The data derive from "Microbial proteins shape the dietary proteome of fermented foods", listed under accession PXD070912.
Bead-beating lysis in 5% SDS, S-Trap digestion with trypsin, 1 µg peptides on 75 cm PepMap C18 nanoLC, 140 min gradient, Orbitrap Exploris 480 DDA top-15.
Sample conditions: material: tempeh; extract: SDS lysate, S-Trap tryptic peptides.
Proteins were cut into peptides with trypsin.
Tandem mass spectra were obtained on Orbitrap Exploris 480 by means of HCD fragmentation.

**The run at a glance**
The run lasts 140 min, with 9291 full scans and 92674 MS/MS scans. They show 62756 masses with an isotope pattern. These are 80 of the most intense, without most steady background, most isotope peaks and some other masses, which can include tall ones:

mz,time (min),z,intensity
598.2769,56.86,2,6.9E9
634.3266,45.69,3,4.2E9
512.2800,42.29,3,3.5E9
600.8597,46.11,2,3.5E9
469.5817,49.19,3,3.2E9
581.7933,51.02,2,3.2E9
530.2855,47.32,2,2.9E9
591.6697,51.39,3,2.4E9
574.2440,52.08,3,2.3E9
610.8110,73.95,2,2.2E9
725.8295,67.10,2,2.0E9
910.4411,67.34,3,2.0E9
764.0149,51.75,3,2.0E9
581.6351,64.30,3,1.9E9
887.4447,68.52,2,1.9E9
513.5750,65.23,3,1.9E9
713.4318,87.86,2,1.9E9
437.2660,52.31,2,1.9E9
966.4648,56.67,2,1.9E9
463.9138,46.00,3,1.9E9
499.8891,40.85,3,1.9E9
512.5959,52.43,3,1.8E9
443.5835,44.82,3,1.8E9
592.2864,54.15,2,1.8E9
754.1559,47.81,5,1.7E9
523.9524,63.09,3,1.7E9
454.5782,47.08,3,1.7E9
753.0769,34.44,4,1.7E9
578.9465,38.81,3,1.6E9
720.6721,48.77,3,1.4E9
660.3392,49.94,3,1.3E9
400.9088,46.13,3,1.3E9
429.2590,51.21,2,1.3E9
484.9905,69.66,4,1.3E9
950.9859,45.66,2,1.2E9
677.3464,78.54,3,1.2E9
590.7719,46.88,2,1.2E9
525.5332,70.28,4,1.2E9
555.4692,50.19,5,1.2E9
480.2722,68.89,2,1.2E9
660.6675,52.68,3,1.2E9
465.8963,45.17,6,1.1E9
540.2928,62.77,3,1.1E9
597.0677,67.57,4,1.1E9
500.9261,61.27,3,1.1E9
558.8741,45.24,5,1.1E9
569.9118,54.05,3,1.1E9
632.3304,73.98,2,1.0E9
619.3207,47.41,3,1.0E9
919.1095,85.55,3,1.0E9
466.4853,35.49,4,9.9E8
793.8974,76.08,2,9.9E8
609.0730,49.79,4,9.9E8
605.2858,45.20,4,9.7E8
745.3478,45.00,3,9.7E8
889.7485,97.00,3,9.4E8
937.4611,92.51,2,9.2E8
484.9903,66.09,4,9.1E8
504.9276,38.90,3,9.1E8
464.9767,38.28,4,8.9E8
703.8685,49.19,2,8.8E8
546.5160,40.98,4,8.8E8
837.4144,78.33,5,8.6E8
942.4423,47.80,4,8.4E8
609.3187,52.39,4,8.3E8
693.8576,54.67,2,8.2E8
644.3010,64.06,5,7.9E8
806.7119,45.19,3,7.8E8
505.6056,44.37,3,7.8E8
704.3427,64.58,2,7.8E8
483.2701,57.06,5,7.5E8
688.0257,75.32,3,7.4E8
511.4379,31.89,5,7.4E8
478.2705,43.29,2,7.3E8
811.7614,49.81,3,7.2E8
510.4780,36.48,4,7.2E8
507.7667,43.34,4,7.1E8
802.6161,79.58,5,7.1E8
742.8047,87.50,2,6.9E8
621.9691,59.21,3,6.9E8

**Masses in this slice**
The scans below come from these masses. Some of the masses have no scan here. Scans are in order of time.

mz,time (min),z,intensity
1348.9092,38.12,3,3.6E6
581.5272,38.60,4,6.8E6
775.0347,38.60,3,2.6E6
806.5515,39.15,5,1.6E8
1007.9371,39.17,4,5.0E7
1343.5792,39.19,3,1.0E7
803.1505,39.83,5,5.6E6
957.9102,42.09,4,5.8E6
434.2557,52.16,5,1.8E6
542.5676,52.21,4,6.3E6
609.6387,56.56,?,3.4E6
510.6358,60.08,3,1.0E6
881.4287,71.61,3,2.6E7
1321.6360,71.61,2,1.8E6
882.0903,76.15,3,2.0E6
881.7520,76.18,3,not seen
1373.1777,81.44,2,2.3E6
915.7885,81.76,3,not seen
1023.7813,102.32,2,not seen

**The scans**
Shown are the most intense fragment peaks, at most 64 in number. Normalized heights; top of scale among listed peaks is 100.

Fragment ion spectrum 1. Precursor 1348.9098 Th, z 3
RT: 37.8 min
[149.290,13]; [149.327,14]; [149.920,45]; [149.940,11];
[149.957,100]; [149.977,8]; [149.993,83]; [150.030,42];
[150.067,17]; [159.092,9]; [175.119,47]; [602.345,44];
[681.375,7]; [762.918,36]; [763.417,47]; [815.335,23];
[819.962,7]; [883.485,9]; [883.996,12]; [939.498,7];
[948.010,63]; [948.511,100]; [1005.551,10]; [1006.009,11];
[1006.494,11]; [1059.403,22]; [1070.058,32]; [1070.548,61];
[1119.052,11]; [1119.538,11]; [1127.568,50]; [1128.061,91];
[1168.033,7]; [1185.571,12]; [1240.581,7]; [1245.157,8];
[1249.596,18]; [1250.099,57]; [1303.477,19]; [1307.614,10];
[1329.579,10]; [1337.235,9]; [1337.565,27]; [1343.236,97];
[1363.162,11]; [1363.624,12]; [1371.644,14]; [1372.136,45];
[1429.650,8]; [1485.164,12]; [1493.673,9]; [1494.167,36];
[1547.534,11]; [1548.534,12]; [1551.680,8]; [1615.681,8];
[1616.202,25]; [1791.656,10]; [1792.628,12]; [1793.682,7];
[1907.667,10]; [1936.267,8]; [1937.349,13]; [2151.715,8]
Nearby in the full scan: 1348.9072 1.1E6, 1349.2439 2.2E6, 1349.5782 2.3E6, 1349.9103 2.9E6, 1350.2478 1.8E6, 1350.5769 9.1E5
Possible identities:
* WQEQQDEDEDEDEDDEDEQIPSHPP[Oxidation]RRPSHGKR (15%)
* WQEQQDEDEDEDEDDEDEQIPSHP[Oxidation]PRRPSHGKR (15%)
* WQEQQDEDEDEDEDDEDEQIPSHPPRRP[Oxidation]SHGKR (5%)
Matched peaks under the best match:
159.092,immonium W
175.119,y1
602.345,y10^2
681.375,y6
762.918,y13^2
763.417,y13^2+i
815.335,b6
883.485,y15^2
939.498,y16-NH3^2
948.010,y16^2
948.511,y16^2+i
1059.403,b8
1070.058,y18^2
1119.052,y19-NH3^2
1127.568,y19^2
1128.061,y19^2+i
1240.581,y21-H2O^2
1249.596,y21^2
1303.477,b10
1343.236,p-NH3^3
1371.644,y23^2
1372.136,y23^2+i
1485.164,y25-NH3^2
1493.673,y25^2
1547.534,b12
1548.534,b12+i
1615.681,y27^2

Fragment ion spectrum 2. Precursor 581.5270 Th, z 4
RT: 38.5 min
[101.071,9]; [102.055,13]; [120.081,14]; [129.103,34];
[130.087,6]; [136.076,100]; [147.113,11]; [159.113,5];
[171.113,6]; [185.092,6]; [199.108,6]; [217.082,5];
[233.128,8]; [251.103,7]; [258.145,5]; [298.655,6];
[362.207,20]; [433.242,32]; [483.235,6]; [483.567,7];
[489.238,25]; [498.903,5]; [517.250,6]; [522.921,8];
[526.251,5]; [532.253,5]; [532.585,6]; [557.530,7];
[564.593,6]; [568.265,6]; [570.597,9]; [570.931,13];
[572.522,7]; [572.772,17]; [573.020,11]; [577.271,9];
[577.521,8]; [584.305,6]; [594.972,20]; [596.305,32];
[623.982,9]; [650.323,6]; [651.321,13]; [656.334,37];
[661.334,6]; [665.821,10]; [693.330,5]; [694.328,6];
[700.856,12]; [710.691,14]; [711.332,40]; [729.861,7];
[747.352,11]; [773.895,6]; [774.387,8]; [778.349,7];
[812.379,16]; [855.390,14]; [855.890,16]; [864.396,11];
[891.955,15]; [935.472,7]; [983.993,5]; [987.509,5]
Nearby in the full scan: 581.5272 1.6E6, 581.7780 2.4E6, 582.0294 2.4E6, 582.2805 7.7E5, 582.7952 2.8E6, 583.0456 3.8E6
Possible identities:
* ETKDKTMEKAGEYTDYASQK (90%)
Matched peaks:
101.071,immonium Q
102.055,a1
129.103,y1-H2O
130.087,y1-NH3
136.076,immonium Y
147.113,y1
217.082,TD internal
258.145,y2-NH3
298.655,y5^2
362.207,y3
433.242,y4
577.271,p-NH3^4
577.521,p-NH3^4+i
584.305,b5-H2O
596.305,y5
665.821,b12-H2O^2
711.332,y6
747.352,b13-H2O^2
812.379,y7
855.390,b15-H2O^2
855.890,b15-NH3^2
864.396,b15^2

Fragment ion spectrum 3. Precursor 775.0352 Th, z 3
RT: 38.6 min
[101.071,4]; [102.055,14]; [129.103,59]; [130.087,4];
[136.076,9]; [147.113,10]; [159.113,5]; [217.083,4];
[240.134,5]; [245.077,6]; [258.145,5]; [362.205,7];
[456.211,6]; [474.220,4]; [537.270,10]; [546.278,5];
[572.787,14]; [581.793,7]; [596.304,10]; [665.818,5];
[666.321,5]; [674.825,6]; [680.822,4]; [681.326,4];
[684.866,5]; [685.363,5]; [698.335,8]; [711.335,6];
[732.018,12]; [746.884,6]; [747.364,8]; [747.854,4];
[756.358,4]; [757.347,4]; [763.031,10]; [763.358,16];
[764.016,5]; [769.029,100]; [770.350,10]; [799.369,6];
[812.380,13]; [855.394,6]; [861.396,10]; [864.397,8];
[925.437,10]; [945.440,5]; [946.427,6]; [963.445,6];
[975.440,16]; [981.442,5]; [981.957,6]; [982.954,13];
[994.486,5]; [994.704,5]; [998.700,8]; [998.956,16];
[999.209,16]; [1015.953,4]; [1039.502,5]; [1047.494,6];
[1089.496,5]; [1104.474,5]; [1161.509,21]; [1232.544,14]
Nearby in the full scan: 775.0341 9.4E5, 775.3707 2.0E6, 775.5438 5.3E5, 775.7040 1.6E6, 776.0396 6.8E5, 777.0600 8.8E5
The same neutral mass as scan 2, at another charge and at about the same time. The peaks in common include scan 2's b15^2, y1, y3, y5, y6 and y7.
Possible identities:
* ETKDKTMEKAGEYTDYASQK (99%)
Matched peaks:
101.071,immonium Q
102.055,a1
129.103,y1-H2O
130.087,y1-NH3
136.076,immonium Y
147.113,y1
217.083,TD internal
258.145,y2-NH3
362.205,y3
456.211,b4-H2O
474.220,b4
537.270,b9-H2O^2
546.278,b9^2
572.787,b10-H2O^2
581.793,b10^2
596.304,y5
665.818,b12-H2O^2
666.321,b12-NH3^2
674.825,b12^2
680.822,y12^2
681.326,y12^2+i
698.335,y18^3
711.335,y6
732.018,y19^3
747.854,b13-NH3^2
756.358,b13^2
769.029,p-H2O^3
812.380,y7
855.394,b15-H2O^2
861.396,y15^2
864.397,b15^2
925.437,y16^2
945.440,b8-H2O
946.427,b8-NH3
963.445,b8
975.440,y8
981.442,b17^2
982.954,y17^2
1015.953,b18-H2O^2
1104.474,y9
1161.509,y10
1232.544,y11

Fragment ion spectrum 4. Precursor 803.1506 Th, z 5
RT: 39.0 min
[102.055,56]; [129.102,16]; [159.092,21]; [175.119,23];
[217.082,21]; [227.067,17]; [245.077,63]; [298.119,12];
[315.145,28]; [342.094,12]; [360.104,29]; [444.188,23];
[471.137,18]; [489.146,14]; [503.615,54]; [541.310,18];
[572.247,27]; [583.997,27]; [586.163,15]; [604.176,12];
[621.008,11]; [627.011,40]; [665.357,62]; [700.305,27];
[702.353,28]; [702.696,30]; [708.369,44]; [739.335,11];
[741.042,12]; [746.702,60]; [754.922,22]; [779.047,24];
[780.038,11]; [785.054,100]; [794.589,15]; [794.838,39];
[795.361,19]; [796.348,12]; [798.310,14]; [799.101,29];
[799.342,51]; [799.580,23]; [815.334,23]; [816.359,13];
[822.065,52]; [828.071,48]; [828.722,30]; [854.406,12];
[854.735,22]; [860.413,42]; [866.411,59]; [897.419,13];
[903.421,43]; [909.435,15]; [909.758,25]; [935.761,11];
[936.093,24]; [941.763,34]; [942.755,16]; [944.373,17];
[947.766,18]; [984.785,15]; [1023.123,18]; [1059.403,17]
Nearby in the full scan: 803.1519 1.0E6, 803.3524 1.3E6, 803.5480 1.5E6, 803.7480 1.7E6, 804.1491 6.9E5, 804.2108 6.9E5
Possible identities: unassigned

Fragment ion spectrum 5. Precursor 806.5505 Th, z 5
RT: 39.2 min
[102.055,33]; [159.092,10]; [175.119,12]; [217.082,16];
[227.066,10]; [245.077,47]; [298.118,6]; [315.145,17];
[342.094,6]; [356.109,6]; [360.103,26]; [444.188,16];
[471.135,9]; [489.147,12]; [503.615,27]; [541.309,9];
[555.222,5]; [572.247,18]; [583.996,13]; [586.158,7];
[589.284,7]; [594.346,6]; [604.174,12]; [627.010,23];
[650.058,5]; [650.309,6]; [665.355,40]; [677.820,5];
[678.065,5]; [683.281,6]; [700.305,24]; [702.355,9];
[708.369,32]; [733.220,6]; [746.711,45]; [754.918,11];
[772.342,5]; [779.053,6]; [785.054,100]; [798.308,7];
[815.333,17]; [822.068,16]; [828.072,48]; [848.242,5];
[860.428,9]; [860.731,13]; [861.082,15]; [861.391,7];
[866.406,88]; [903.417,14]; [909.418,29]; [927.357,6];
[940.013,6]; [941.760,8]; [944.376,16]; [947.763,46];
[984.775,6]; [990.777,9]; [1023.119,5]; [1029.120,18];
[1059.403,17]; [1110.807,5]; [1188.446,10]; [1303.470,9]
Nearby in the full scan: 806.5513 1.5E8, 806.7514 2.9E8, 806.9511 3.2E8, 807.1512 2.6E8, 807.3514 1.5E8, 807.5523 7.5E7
Possible identities:
* WQEQQDEDEDEDEDDEDEQIPSHPPRRPSHGKR (99%)
Matched peaks:
102.055,immonium E
159.092,immonium W
175.119,y1
217.082,DE-CO internal
227.066,DE-H2O internal
245.077,DE internal
298.118,b2-NH3
315.145,b2
342.094,DED-H2O internal
360.103,DED internal
444.188,b3
489.147,DEDE internal
503.615,y13^3
541.309,y14^3
555.222,b4-NH3
572.247,b4
583.996,y15^3
594.346,y10^2
627.010,y16^3
665.355,y17^3
683.281,b5-NH3
700.305,b5
708.369,y18^3
746.711,y19^3
754.918,y13^2
785.054,y20^3
798.308,b6-NH3
815.333,b6
828.072,y21^3
866.406,y22^3
909.418,y23^3
927.357,b7-NH3
940.013,y16^2
944.376,b7
947.763,y24^3
990.777,y25^3
1029.120,y26^3
1059.403,b8
1188.446,b9
1303.470,b10

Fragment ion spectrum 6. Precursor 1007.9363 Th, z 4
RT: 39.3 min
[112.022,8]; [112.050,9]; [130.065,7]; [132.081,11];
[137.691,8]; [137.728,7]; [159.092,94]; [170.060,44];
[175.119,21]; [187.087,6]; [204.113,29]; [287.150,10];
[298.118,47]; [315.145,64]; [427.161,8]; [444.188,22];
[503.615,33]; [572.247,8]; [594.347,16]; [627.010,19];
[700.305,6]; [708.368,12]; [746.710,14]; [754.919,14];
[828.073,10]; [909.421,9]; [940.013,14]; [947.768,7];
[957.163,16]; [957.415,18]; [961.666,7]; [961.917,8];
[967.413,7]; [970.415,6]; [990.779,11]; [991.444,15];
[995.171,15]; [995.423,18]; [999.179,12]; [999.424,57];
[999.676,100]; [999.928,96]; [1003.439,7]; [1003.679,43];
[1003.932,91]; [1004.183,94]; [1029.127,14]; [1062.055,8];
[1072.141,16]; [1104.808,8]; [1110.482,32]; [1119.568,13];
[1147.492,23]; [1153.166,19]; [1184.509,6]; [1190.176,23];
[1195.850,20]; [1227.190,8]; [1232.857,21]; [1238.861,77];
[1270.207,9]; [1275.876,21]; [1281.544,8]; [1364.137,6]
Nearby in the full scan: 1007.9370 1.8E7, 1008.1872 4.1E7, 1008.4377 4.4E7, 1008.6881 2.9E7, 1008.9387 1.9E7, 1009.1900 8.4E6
Same neutral mass as scan 5, in a different charge state and at about the same time. Shared peaks include that scan's y16^3, y18^3, y19^3, y21^3, y23^3, y24^3, y25^3 and y26^3.
Possible identities:
* WQEQQDEDEDEDEDDEDEQIPSHPPRRPSHGKR (99%)
Matched peaks:
159.092,immonium W
175.119,y1
287.150,a2
298.118,b2-NH3
315.145,b2
427.161,b3-NH3
444.188,b3
503.615,y13^3
572.247,b4
594.347,y10^2
627.010,y16^3
700.305,b5
708.368,y18^3
746.710,y19^3
754.919,y13^2
828.073,y21^3
909.421,y23^3
940.013,y16^2
947.768,y24^3
990.779,y25^3
1003.439,p-H2O^4
1003.679,p-NH3^4
1003.932,p-NH3^4+i
1004.183,p-NH3^4+2i
1029.127,y26^3
1062.055,y18^2
1072.141,y27^3
1110.482,y28^3
1119.568,y19^2
1153.166,y29^3
1195.850,y30^3
1238.861,y31^3
1281.544,y32^3

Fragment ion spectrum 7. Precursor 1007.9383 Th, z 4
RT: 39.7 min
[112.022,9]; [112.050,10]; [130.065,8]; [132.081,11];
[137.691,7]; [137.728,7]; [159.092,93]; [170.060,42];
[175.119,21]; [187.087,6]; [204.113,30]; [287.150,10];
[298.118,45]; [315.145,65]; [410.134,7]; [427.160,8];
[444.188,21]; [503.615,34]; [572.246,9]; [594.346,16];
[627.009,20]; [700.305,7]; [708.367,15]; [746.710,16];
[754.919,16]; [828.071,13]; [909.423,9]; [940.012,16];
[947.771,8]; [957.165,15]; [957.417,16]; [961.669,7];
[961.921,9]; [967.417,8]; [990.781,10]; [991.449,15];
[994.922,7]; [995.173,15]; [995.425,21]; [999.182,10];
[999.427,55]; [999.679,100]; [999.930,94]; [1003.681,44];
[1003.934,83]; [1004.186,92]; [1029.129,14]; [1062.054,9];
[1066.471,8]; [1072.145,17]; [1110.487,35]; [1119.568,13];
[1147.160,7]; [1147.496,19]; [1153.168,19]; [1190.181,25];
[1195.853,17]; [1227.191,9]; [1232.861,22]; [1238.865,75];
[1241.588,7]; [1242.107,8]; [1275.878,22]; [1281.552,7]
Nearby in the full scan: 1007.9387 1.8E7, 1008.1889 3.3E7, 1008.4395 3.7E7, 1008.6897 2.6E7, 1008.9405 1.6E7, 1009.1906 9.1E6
Same neutral mass as scan 5, at another charge. The peaks in common include that scan's y16^3, y18^3, y19^3, y21^3, y23^3, y24^3, y25^3 and y26^3.
Possible identities:
* WQEQQDEDEDEDEDDEDEQIPSHPPRRPSHGKR (99%)
Matched peaks:
159.092,immonium W
175.119,y1
287.150,a2
298.118,b2-NH3
315.145,b2
427.160,b3-NH3
444.188,b3
503.615,y13^3
572.246,b4
594.346,y10^2
627.009,y16^3
700.305,b5
708.367,y18^3
746.710,y19^3
754.919,y13^2
828.071,y21^3
909.423,y23^3
940.012,y16^2
947.771,y24^3
990.781,y25^3
1003.681,p-NH3^4
1003.934,p-NH3^4+i
1004.186,p-NH3^4+2i
1029.129,y26^3
1062.054,y18^2
1072.145,y27^3
1110.487,y28^3
1119.568,y19^2
1153.168,y29^3
1195.853,y30^3
1238.865,y31^3
1241.588,y21^2
1281.552,y32^3

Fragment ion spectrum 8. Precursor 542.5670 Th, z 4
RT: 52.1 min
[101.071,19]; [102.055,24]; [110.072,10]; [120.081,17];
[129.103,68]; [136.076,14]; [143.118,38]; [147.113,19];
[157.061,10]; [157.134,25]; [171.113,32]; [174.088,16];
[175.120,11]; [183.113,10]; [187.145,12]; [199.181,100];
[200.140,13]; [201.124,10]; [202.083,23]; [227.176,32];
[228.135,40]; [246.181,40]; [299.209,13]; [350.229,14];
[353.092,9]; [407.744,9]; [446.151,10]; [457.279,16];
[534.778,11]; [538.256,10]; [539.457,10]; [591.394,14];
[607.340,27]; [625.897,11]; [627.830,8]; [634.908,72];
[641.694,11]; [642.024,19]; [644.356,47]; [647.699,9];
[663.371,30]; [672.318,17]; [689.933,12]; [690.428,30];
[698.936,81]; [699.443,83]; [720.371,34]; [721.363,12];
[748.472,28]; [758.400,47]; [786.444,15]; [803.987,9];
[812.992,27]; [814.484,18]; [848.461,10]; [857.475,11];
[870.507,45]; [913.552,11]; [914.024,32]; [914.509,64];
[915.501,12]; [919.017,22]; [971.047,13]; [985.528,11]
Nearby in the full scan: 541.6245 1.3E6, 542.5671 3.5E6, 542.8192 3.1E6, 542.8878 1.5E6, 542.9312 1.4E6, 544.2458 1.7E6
Possible identities:
* IINSDEVQSVVRPIKKDVK (99%)
Matched peaks:
101.071,immonium Q
102.055,immonium E
129.103,y1-H2O
147.113,y1
199.181,a2
227.176,b2
246.181,y2
446.151,NSDE internal
591.394,y10^2
625.897,y11-H2O^2
634.908,y11^2
647.699,y17^3
672.318,b6
689.933,y12-H2O^2
690.428,y12-NH3^2
698.936,y12^2
699.443,y12^2+i
748.472,y13^2
803.987,y14-H2O^2
812.992,y14^2
870.507,y15^2
914.024,y16^2
971.047,y17^2

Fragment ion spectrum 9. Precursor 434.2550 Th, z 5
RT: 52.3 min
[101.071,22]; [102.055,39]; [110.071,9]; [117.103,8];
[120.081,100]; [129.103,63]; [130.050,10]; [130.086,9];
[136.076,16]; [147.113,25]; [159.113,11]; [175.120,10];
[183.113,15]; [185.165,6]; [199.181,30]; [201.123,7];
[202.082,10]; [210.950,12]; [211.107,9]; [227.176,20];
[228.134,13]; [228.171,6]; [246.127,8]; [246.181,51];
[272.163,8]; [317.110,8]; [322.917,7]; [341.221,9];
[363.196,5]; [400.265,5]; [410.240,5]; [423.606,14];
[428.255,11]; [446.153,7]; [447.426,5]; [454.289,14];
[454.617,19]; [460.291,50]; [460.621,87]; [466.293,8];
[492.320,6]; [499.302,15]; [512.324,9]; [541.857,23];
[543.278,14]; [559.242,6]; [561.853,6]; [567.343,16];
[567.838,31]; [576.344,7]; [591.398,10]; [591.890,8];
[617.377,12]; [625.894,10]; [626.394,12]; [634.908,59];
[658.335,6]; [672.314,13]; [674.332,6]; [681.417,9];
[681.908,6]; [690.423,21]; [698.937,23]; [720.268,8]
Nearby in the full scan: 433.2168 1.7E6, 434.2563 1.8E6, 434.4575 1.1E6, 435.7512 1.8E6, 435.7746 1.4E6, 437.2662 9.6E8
The same neutral mass as scan 8, in a different charge state and at about the same time. Shared peaks include scan 8's b2, b6, y1, y2, y10^2, y11^2 and y12^2.
Possible identities:
* IINSDEVQSVVRPIKKDVK (99%)
Matched peaks:
101.071,immonium Q
102.055,immonium E
129.103,y1-H2O
130.086,y1-NH3
147.113,y1
199.181,a2
227.176,b2
228.171,y2-H2O
246.181,y2
317.110,NSD internal
341.221,b3
410.240,b4-H2O
423.606,y11^3
428.255,b4
446.153,NSDE internal
466.293,y12^3
492.320,y8^2
541.857,y9^2
543.278,b5
591.398,y10^2
625.894,y11-H2O^2
626.394,y11-NH3^2
634.908,y11^2
672.314,b6
690.423,y12-NH3^2
698.937,y12^2

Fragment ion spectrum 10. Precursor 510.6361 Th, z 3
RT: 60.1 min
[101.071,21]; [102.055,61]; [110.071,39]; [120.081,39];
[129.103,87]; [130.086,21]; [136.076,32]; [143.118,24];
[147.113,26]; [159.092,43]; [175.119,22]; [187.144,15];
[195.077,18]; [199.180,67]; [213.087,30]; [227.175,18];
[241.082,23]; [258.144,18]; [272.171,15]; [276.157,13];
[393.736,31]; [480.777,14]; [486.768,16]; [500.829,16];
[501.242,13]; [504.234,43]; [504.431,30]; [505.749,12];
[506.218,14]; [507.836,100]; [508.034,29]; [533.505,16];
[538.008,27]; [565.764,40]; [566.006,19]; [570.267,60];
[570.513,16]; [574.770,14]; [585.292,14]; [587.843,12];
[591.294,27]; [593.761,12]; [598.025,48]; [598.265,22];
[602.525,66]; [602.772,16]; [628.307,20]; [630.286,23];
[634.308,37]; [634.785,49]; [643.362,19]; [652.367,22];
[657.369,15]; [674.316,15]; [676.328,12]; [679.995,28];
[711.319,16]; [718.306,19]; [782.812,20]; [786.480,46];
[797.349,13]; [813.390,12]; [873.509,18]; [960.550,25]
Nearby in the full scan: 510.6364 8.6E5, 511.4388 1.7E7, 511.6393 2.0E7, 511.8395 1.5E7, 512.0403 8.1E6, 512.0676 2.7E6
Possible identities:
* LIETLSSPSVLSKR (90%)
Matched peaks:
102.055,immonium E
175.119,y1
199.180,a2
227.175,b2
480.777,y9^2
587.843,y11^2
643.362,y12-H2O^2
652.367,y12^2
786.480,y7
873.509,y8
960.550,y9

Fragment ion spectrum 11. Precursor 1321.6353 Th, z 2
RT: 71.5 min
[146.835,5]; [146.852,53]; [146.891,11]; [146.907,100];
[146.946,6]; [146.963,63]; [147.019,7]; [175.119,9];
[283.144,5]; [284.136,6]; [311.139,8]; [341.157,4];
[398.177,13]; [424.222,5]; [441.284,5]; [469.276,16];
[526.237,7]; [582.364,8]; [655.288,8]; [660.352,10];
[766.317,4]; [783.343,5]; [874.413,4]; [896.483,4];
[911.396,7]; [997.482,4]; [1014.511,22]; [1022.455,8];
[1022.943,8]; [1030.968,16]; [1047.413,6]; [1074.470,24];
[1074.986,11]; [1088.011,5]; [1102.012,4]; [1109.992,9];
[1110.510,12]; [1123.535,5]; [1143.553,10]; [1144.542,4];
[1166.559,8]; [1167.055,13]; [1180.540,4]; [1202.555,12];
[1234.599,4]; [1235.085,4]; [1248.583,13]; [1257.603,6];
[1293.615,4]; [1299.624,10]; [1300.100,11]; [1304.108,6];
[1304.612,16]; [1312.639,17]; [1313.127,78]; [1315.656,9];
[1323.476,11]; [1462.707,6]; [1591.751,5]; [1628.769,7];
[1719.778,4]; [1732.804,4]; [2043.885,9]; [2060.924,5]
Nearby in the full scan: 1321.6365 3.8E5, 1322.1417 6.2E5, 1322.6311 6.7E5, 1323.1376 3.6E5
Possible identities:
* GALGVAIPGC[Carbamidomethyl]PETFEEPQEQSNRR (90%)
Matched peaks:
175.119,y1
441.284,a6
469.276,b6
582.364,b7
660.352,y5
896.483,b10
997.482,y8-NH3
1014.511,y8
1022.455,y17-NH3^2
1030.968,y17^2
1143.553,y9
1234.599,b23^2
1248.583,y22-H2O^2
1257.603,y22^2
1312.639,p-H2O^2
1313.127,p-NH3^2
1628.769,b16
2043.885,y17-NH3
2060.924,y17

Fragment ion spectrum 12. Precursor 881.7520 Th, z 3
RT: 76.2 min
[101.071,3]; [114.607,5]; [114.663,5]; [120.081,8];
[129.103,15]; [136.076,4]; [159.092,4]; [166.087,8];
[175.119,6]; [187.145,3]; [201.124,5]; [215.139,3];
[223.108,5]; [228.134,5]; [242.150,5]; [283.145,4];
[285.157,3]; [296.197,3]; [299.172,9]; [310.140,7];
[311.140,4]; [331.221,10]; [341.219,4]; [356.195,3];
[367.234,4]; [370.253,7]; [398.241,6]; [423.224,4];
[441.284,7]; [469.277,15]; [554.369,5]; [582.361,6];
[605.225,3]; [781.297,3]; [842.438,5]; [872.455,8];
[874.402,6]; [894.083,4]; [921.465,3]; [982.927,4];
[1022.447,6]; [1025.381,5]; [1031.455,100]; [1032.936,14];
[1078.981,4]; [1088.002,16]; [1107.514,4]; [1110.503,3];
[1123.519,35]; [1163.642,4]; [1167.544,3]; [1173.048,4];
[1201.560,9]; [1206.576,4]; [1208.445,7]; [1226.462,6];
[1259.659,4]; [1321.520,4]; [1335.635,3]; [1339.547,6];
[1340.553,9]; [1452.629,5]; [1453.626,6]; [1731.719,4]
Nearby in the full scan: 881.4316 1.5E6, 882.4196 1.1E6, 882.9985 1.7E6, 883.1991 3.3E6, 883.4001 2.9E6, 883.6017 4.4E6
Relative to scan 11, the neutral mass is about 0.98 Da heavier. Shared peaks include scan 11's b6, b7 and y1. Shifted by that mass, divided by the ion's charge: scan 11's y17^2 to 1031.455.
Possible identities:
* GALGVAIPGC[Carbamidomethyl]PETFEEPQEQSN[Deamidated]RR (70%)
* GALGVAIPGC[Carbamidomethyl]PETFEEPQ[Deamidated]EQSNRR (10%)
* GALGVAIPGC[Carbamidomethyl]PETFEEPQEQ[Deamidated]SNRR (5%)
Matched peaks under the best match:
101.071,a2
120.081,immonium F
175.119,y1
228.134,GVA internal
242.150,b3
299.172,b4
331.221,y2
341.219,ALGV internal
398.241,b5
441.284,a6
469.277,b6
554.369,a7
582.361,b7
874.402,y14^2
982.927,y16^2
1022.447,y17-H2O^2
1031.455,y17^2
1078.981,y18-H2O^2
1088.002,y18^2
1123.519,y19^2
1173.048,y20^2
1201.560,y21^2

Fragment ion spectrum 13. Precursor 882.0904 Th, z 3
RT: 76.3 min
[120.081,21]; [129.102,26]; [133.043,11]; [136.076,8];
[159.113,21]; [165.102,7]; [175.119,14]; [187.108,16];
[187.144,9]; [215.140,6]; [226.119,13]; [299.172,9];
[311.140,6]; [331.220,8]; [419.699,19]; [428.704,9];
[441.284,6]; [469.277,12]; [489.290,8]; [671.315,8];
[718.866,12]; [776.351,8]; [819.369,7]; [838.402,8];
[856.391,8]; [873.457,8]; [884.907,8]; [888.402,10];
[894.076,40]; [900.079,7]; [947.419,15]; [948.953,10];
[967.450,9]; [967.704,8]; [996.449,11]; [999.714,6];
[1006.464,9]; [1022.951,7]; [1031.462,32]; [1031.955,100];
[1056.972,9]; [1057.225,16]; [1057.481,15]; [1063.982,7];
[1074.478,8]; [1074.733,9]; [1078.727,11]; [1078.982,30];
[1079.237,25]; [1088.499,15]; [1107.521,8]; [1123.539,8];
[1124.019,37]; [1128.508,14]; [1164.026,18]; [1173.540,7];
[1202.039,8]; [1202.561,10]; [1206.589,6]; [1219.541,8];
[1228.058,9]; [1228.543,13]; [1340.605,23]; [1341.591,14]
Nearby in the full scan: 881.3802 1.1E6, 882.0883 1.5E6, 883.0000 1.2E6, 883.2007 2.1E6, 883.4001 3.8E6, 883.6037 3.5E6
Possible identities:
* GALGVAIPGC[Carbamidomethyl]PETFEEPQ[Deamidated]EQSN[Deamidated]RR (40%)
* GALGVAIPGC[Carbamidomethyl]PETFEEPQEQ[Deamidated]SN[Deamidated]RR (35%)
* GALGVAIPGC[Carbamidomethyl]PETFEEPQ[Deamidated]EQ[Deamidated]SNRR (5%)
Matched peaks under the best match:
120.081,immonium F
133.043,immonium C(cam)
175.119,y1
299.172,b4
331.220,y2
441.284,a6
469.277,b6
1022.951,y17-H2O^2
1031.955,y17^2
1088.499,y18^2
1124.019,y19^2
1128.508,y9-NH3
1173.540,y20^2
1202.039,y21^2

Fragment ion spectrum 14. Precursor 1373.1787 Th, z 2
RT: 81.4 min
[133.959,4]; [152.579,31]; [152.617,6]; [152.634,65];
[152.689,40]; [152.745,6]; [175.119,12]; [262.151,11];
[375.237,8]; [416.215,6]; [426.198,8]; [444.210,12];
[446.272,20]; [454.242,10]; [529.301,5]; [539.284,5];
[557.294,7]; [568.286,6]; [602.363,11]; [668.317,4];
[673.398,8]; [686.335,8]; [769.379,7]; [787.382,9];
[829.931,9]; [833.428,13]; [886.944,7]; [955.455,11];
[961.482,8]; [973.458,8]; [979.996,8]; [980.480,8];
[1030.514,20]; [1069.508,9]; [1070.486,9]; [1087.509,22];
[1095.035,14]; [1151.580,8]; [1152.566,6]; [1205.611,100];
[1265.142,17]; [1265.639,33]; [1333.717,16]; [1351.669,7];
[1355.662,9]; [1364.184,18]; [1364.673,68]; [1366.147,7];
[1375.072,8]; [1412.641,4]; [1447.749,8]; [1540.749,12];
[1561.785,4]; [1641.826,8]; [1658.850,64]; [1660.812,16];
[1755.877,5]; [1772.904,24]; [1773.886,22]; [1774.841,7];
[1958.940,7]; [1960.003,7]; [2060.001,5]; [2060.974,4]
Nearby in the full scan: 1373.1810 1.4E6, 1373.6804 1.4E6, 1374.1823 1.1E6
Possible identities:
* SEGGLIETWNPNNKPFQC[Carbamidomethyl]AGVALSR (99%)
Matched peaks:
175.119,y1
262.151,y2
375.237,y3
416.215,a5
426.198,b5-H2O
444.210,b5
446.272,y4
454.242,PNNK internal
529.301,a6
539.284,b6-H2O
557.294,b6
602.363,y6
668.317,b7-H2O
673.398,y7
686.335,b7
769.379,b8-H2O
787.382,b8
829.931,y15^2
833.428,y8
886.944,y16^2
955.455,b9-H2O
961.482,y9
973.458,b9
979.996,y17^2
1030.514,y18^2
1069.508,b10-H2O
1070.486,b10-NH3
1087.509,b10
1095.035,y19^2
1151.580,y20^2
1205.611,y11
1265.142,y23^2
1265.639,y23^2+i
1333.717,y12
1364.184,p-H2O^2
1364.673,p-NH3^2
1412.641,b13
1447.749,y13
1540.749,b14
1561.785,y14
1641.826,y15-NH3
1658.850,y15
1755.877,y16-NH3
1772.904,y16
1958.940,y17
2060.001,y18

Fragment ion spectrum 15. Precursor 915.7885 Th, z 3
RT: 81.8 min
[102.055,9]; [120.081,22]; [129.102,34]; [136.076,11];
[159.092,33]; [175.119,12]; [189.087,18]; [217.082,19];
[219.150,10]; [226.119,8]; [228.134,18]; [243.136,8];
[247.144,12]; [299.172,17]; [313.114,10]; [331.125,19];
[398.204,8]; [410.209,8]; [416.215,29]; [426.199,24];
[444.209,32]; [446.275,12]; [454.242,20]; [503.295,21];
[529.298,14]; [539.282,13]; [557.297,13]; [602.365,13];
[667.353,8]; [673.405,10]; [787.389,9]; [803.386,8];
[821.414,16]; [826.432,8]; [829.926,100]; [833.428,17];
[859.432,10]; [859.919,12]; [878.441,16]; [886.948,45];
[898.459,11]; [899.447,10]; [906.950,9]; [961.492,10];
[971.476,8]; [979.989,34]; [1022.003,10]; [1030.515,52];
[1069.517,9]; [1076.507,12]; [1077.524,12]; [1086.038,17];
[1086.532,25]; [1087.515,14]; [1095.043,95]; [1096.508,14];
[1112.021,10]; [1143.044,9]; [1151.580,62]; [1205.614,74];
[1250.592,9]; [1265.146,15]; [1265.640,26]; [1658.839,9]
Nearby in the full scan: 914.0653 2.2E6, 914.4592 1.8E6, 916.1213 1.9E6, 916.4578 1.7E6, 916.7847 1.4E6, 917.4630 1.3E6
The same neutral mass as scan 14, at another charge and at about the same time. Shared peaks include that scan's y15, y15^2, y16^2, y17^2, y18^2, y19^2, y20^2 and y23^2.
Possible identities:
* SEGGLIETWNPNNKPFQC[Carbamidomethyl]AGVALSR (99%)
Matched peaks:
102.055,immonium E
120.081,immonium F
159.092,immonium W
175.119,y1
189.087,a2
217.082,b2
228.134,GGL internal
243.136,IE internal
299.172,AGVA internal
313.114,b4-H2O
331.125,b4
416.215,a5
426.199,b5-H2O
444.209,b5
446.275,y4
454.242,PNNK internal
529.298,a6
539.282,b6-H2O
557.297,b6
602.365,y6
667.353,y12^2
673.405,y7
787.389,b8
821.414,y15-NH3^2
829.926,y15^2
833.428,y8
878.441,y16-NH3^2
886.948,y16^2
961.492,y9
971.476,y17-NH3^2
979.989,y17^2
1022.003,y18-NH3^2
1030.515,y18^2
1086.038,y19-H2O^2
1086.532,y19-NH3^2
1087.515,b10
1095.043,y19^2
1143.044,y20-NH3^2
1151.580,y20^2
1205.614,y11
1265.146,y23^2
1265.640,y23^2+i
1658.839,y15

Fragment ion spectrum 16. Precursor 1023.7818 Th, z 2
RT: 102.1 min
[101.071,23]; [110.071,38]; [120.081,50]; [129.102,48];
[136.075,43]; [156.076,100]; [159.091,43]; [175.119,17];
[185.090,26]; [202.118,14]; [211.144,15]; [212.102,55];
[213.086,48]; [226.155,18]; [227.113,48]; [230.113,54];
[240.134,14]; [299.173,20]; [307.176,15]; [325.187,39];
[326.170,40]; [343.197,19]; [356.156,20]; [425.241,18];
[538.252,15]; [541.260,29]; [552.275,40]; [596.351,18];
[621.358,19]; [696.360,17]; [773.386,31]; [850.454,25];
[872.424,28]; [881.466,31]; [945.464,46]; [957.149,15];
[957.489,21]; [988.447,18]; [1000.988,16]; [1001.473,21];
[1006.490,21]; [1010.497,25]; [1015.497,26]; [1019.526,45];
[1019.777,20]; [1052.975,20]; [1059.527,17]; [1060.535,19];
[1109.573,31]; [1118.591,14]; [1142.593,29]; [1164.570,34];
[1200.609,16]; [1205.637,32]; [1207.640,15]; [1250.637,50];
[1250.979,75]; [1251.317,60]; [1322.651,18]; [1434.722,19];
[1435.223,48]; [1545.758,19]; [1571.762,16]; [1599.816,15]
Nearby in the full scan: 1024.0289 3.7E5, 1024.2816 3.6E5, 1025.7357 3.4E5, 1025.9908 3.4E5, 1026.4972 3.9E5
Possible identities: unassigned

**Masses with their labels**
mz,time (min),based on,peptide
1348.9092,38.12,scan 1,WQEQQDEDEDEDEDDEDEQIPSHPP[Oxidation]RRPSHGKR (only a guess)
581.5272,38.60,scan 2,ETKDKTMEKAGEYTDYASQK
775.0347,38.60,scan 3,ETKDKTMEKAGEYTDYASQK
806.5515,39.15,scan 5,WQEQQDEDEDEDEDDEDEQIPSHPPRRPSHGKR
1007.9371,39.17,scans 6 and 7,WQEQQDEDEDEDEDDEDEQIPSHPPRRPSHGKR
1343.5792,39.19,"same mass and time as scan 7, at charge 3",WQEQQDEDEDEDEDDEDEQIPSHPPRRPSHGKR
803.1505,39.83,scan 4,not assigned
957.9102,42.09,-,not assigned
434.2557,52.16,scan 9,IINSDEVQSVVRPIKKDVK
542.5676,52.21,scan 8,IINSDEVQSVVRPIKKDVK
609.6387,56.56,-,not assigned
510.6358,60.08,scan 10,LIETLSSPSVLSKR
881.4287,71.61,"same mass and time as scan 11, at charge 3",GALGVAIPGC[Carbamidomethyl]PETFEEPQEQSNRR
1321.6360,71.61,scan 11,GALGVAIPGC[Carbamidomethyl]PETFEEPQEQSNRR
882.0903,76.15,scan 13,GALGVAIPGC[Carbamidomethyl]PETFEEPQ[Deamidated]EQSN[Deamidated]RR (only a guess)
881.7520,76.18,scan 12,GALGVAIPGC[Carbamidomethyl]PETFEEPQEQSN[Deamidated]RR (site uncertain)
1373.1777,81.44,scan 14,SEGGLIETWNPNNKPFQC[Carbamidomethyl]AGVALSR
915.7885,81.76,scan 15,SEGGLIETWNPNNKPFQC[Carbamidomethyl]AGVALSR
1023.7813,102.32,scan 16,not assigned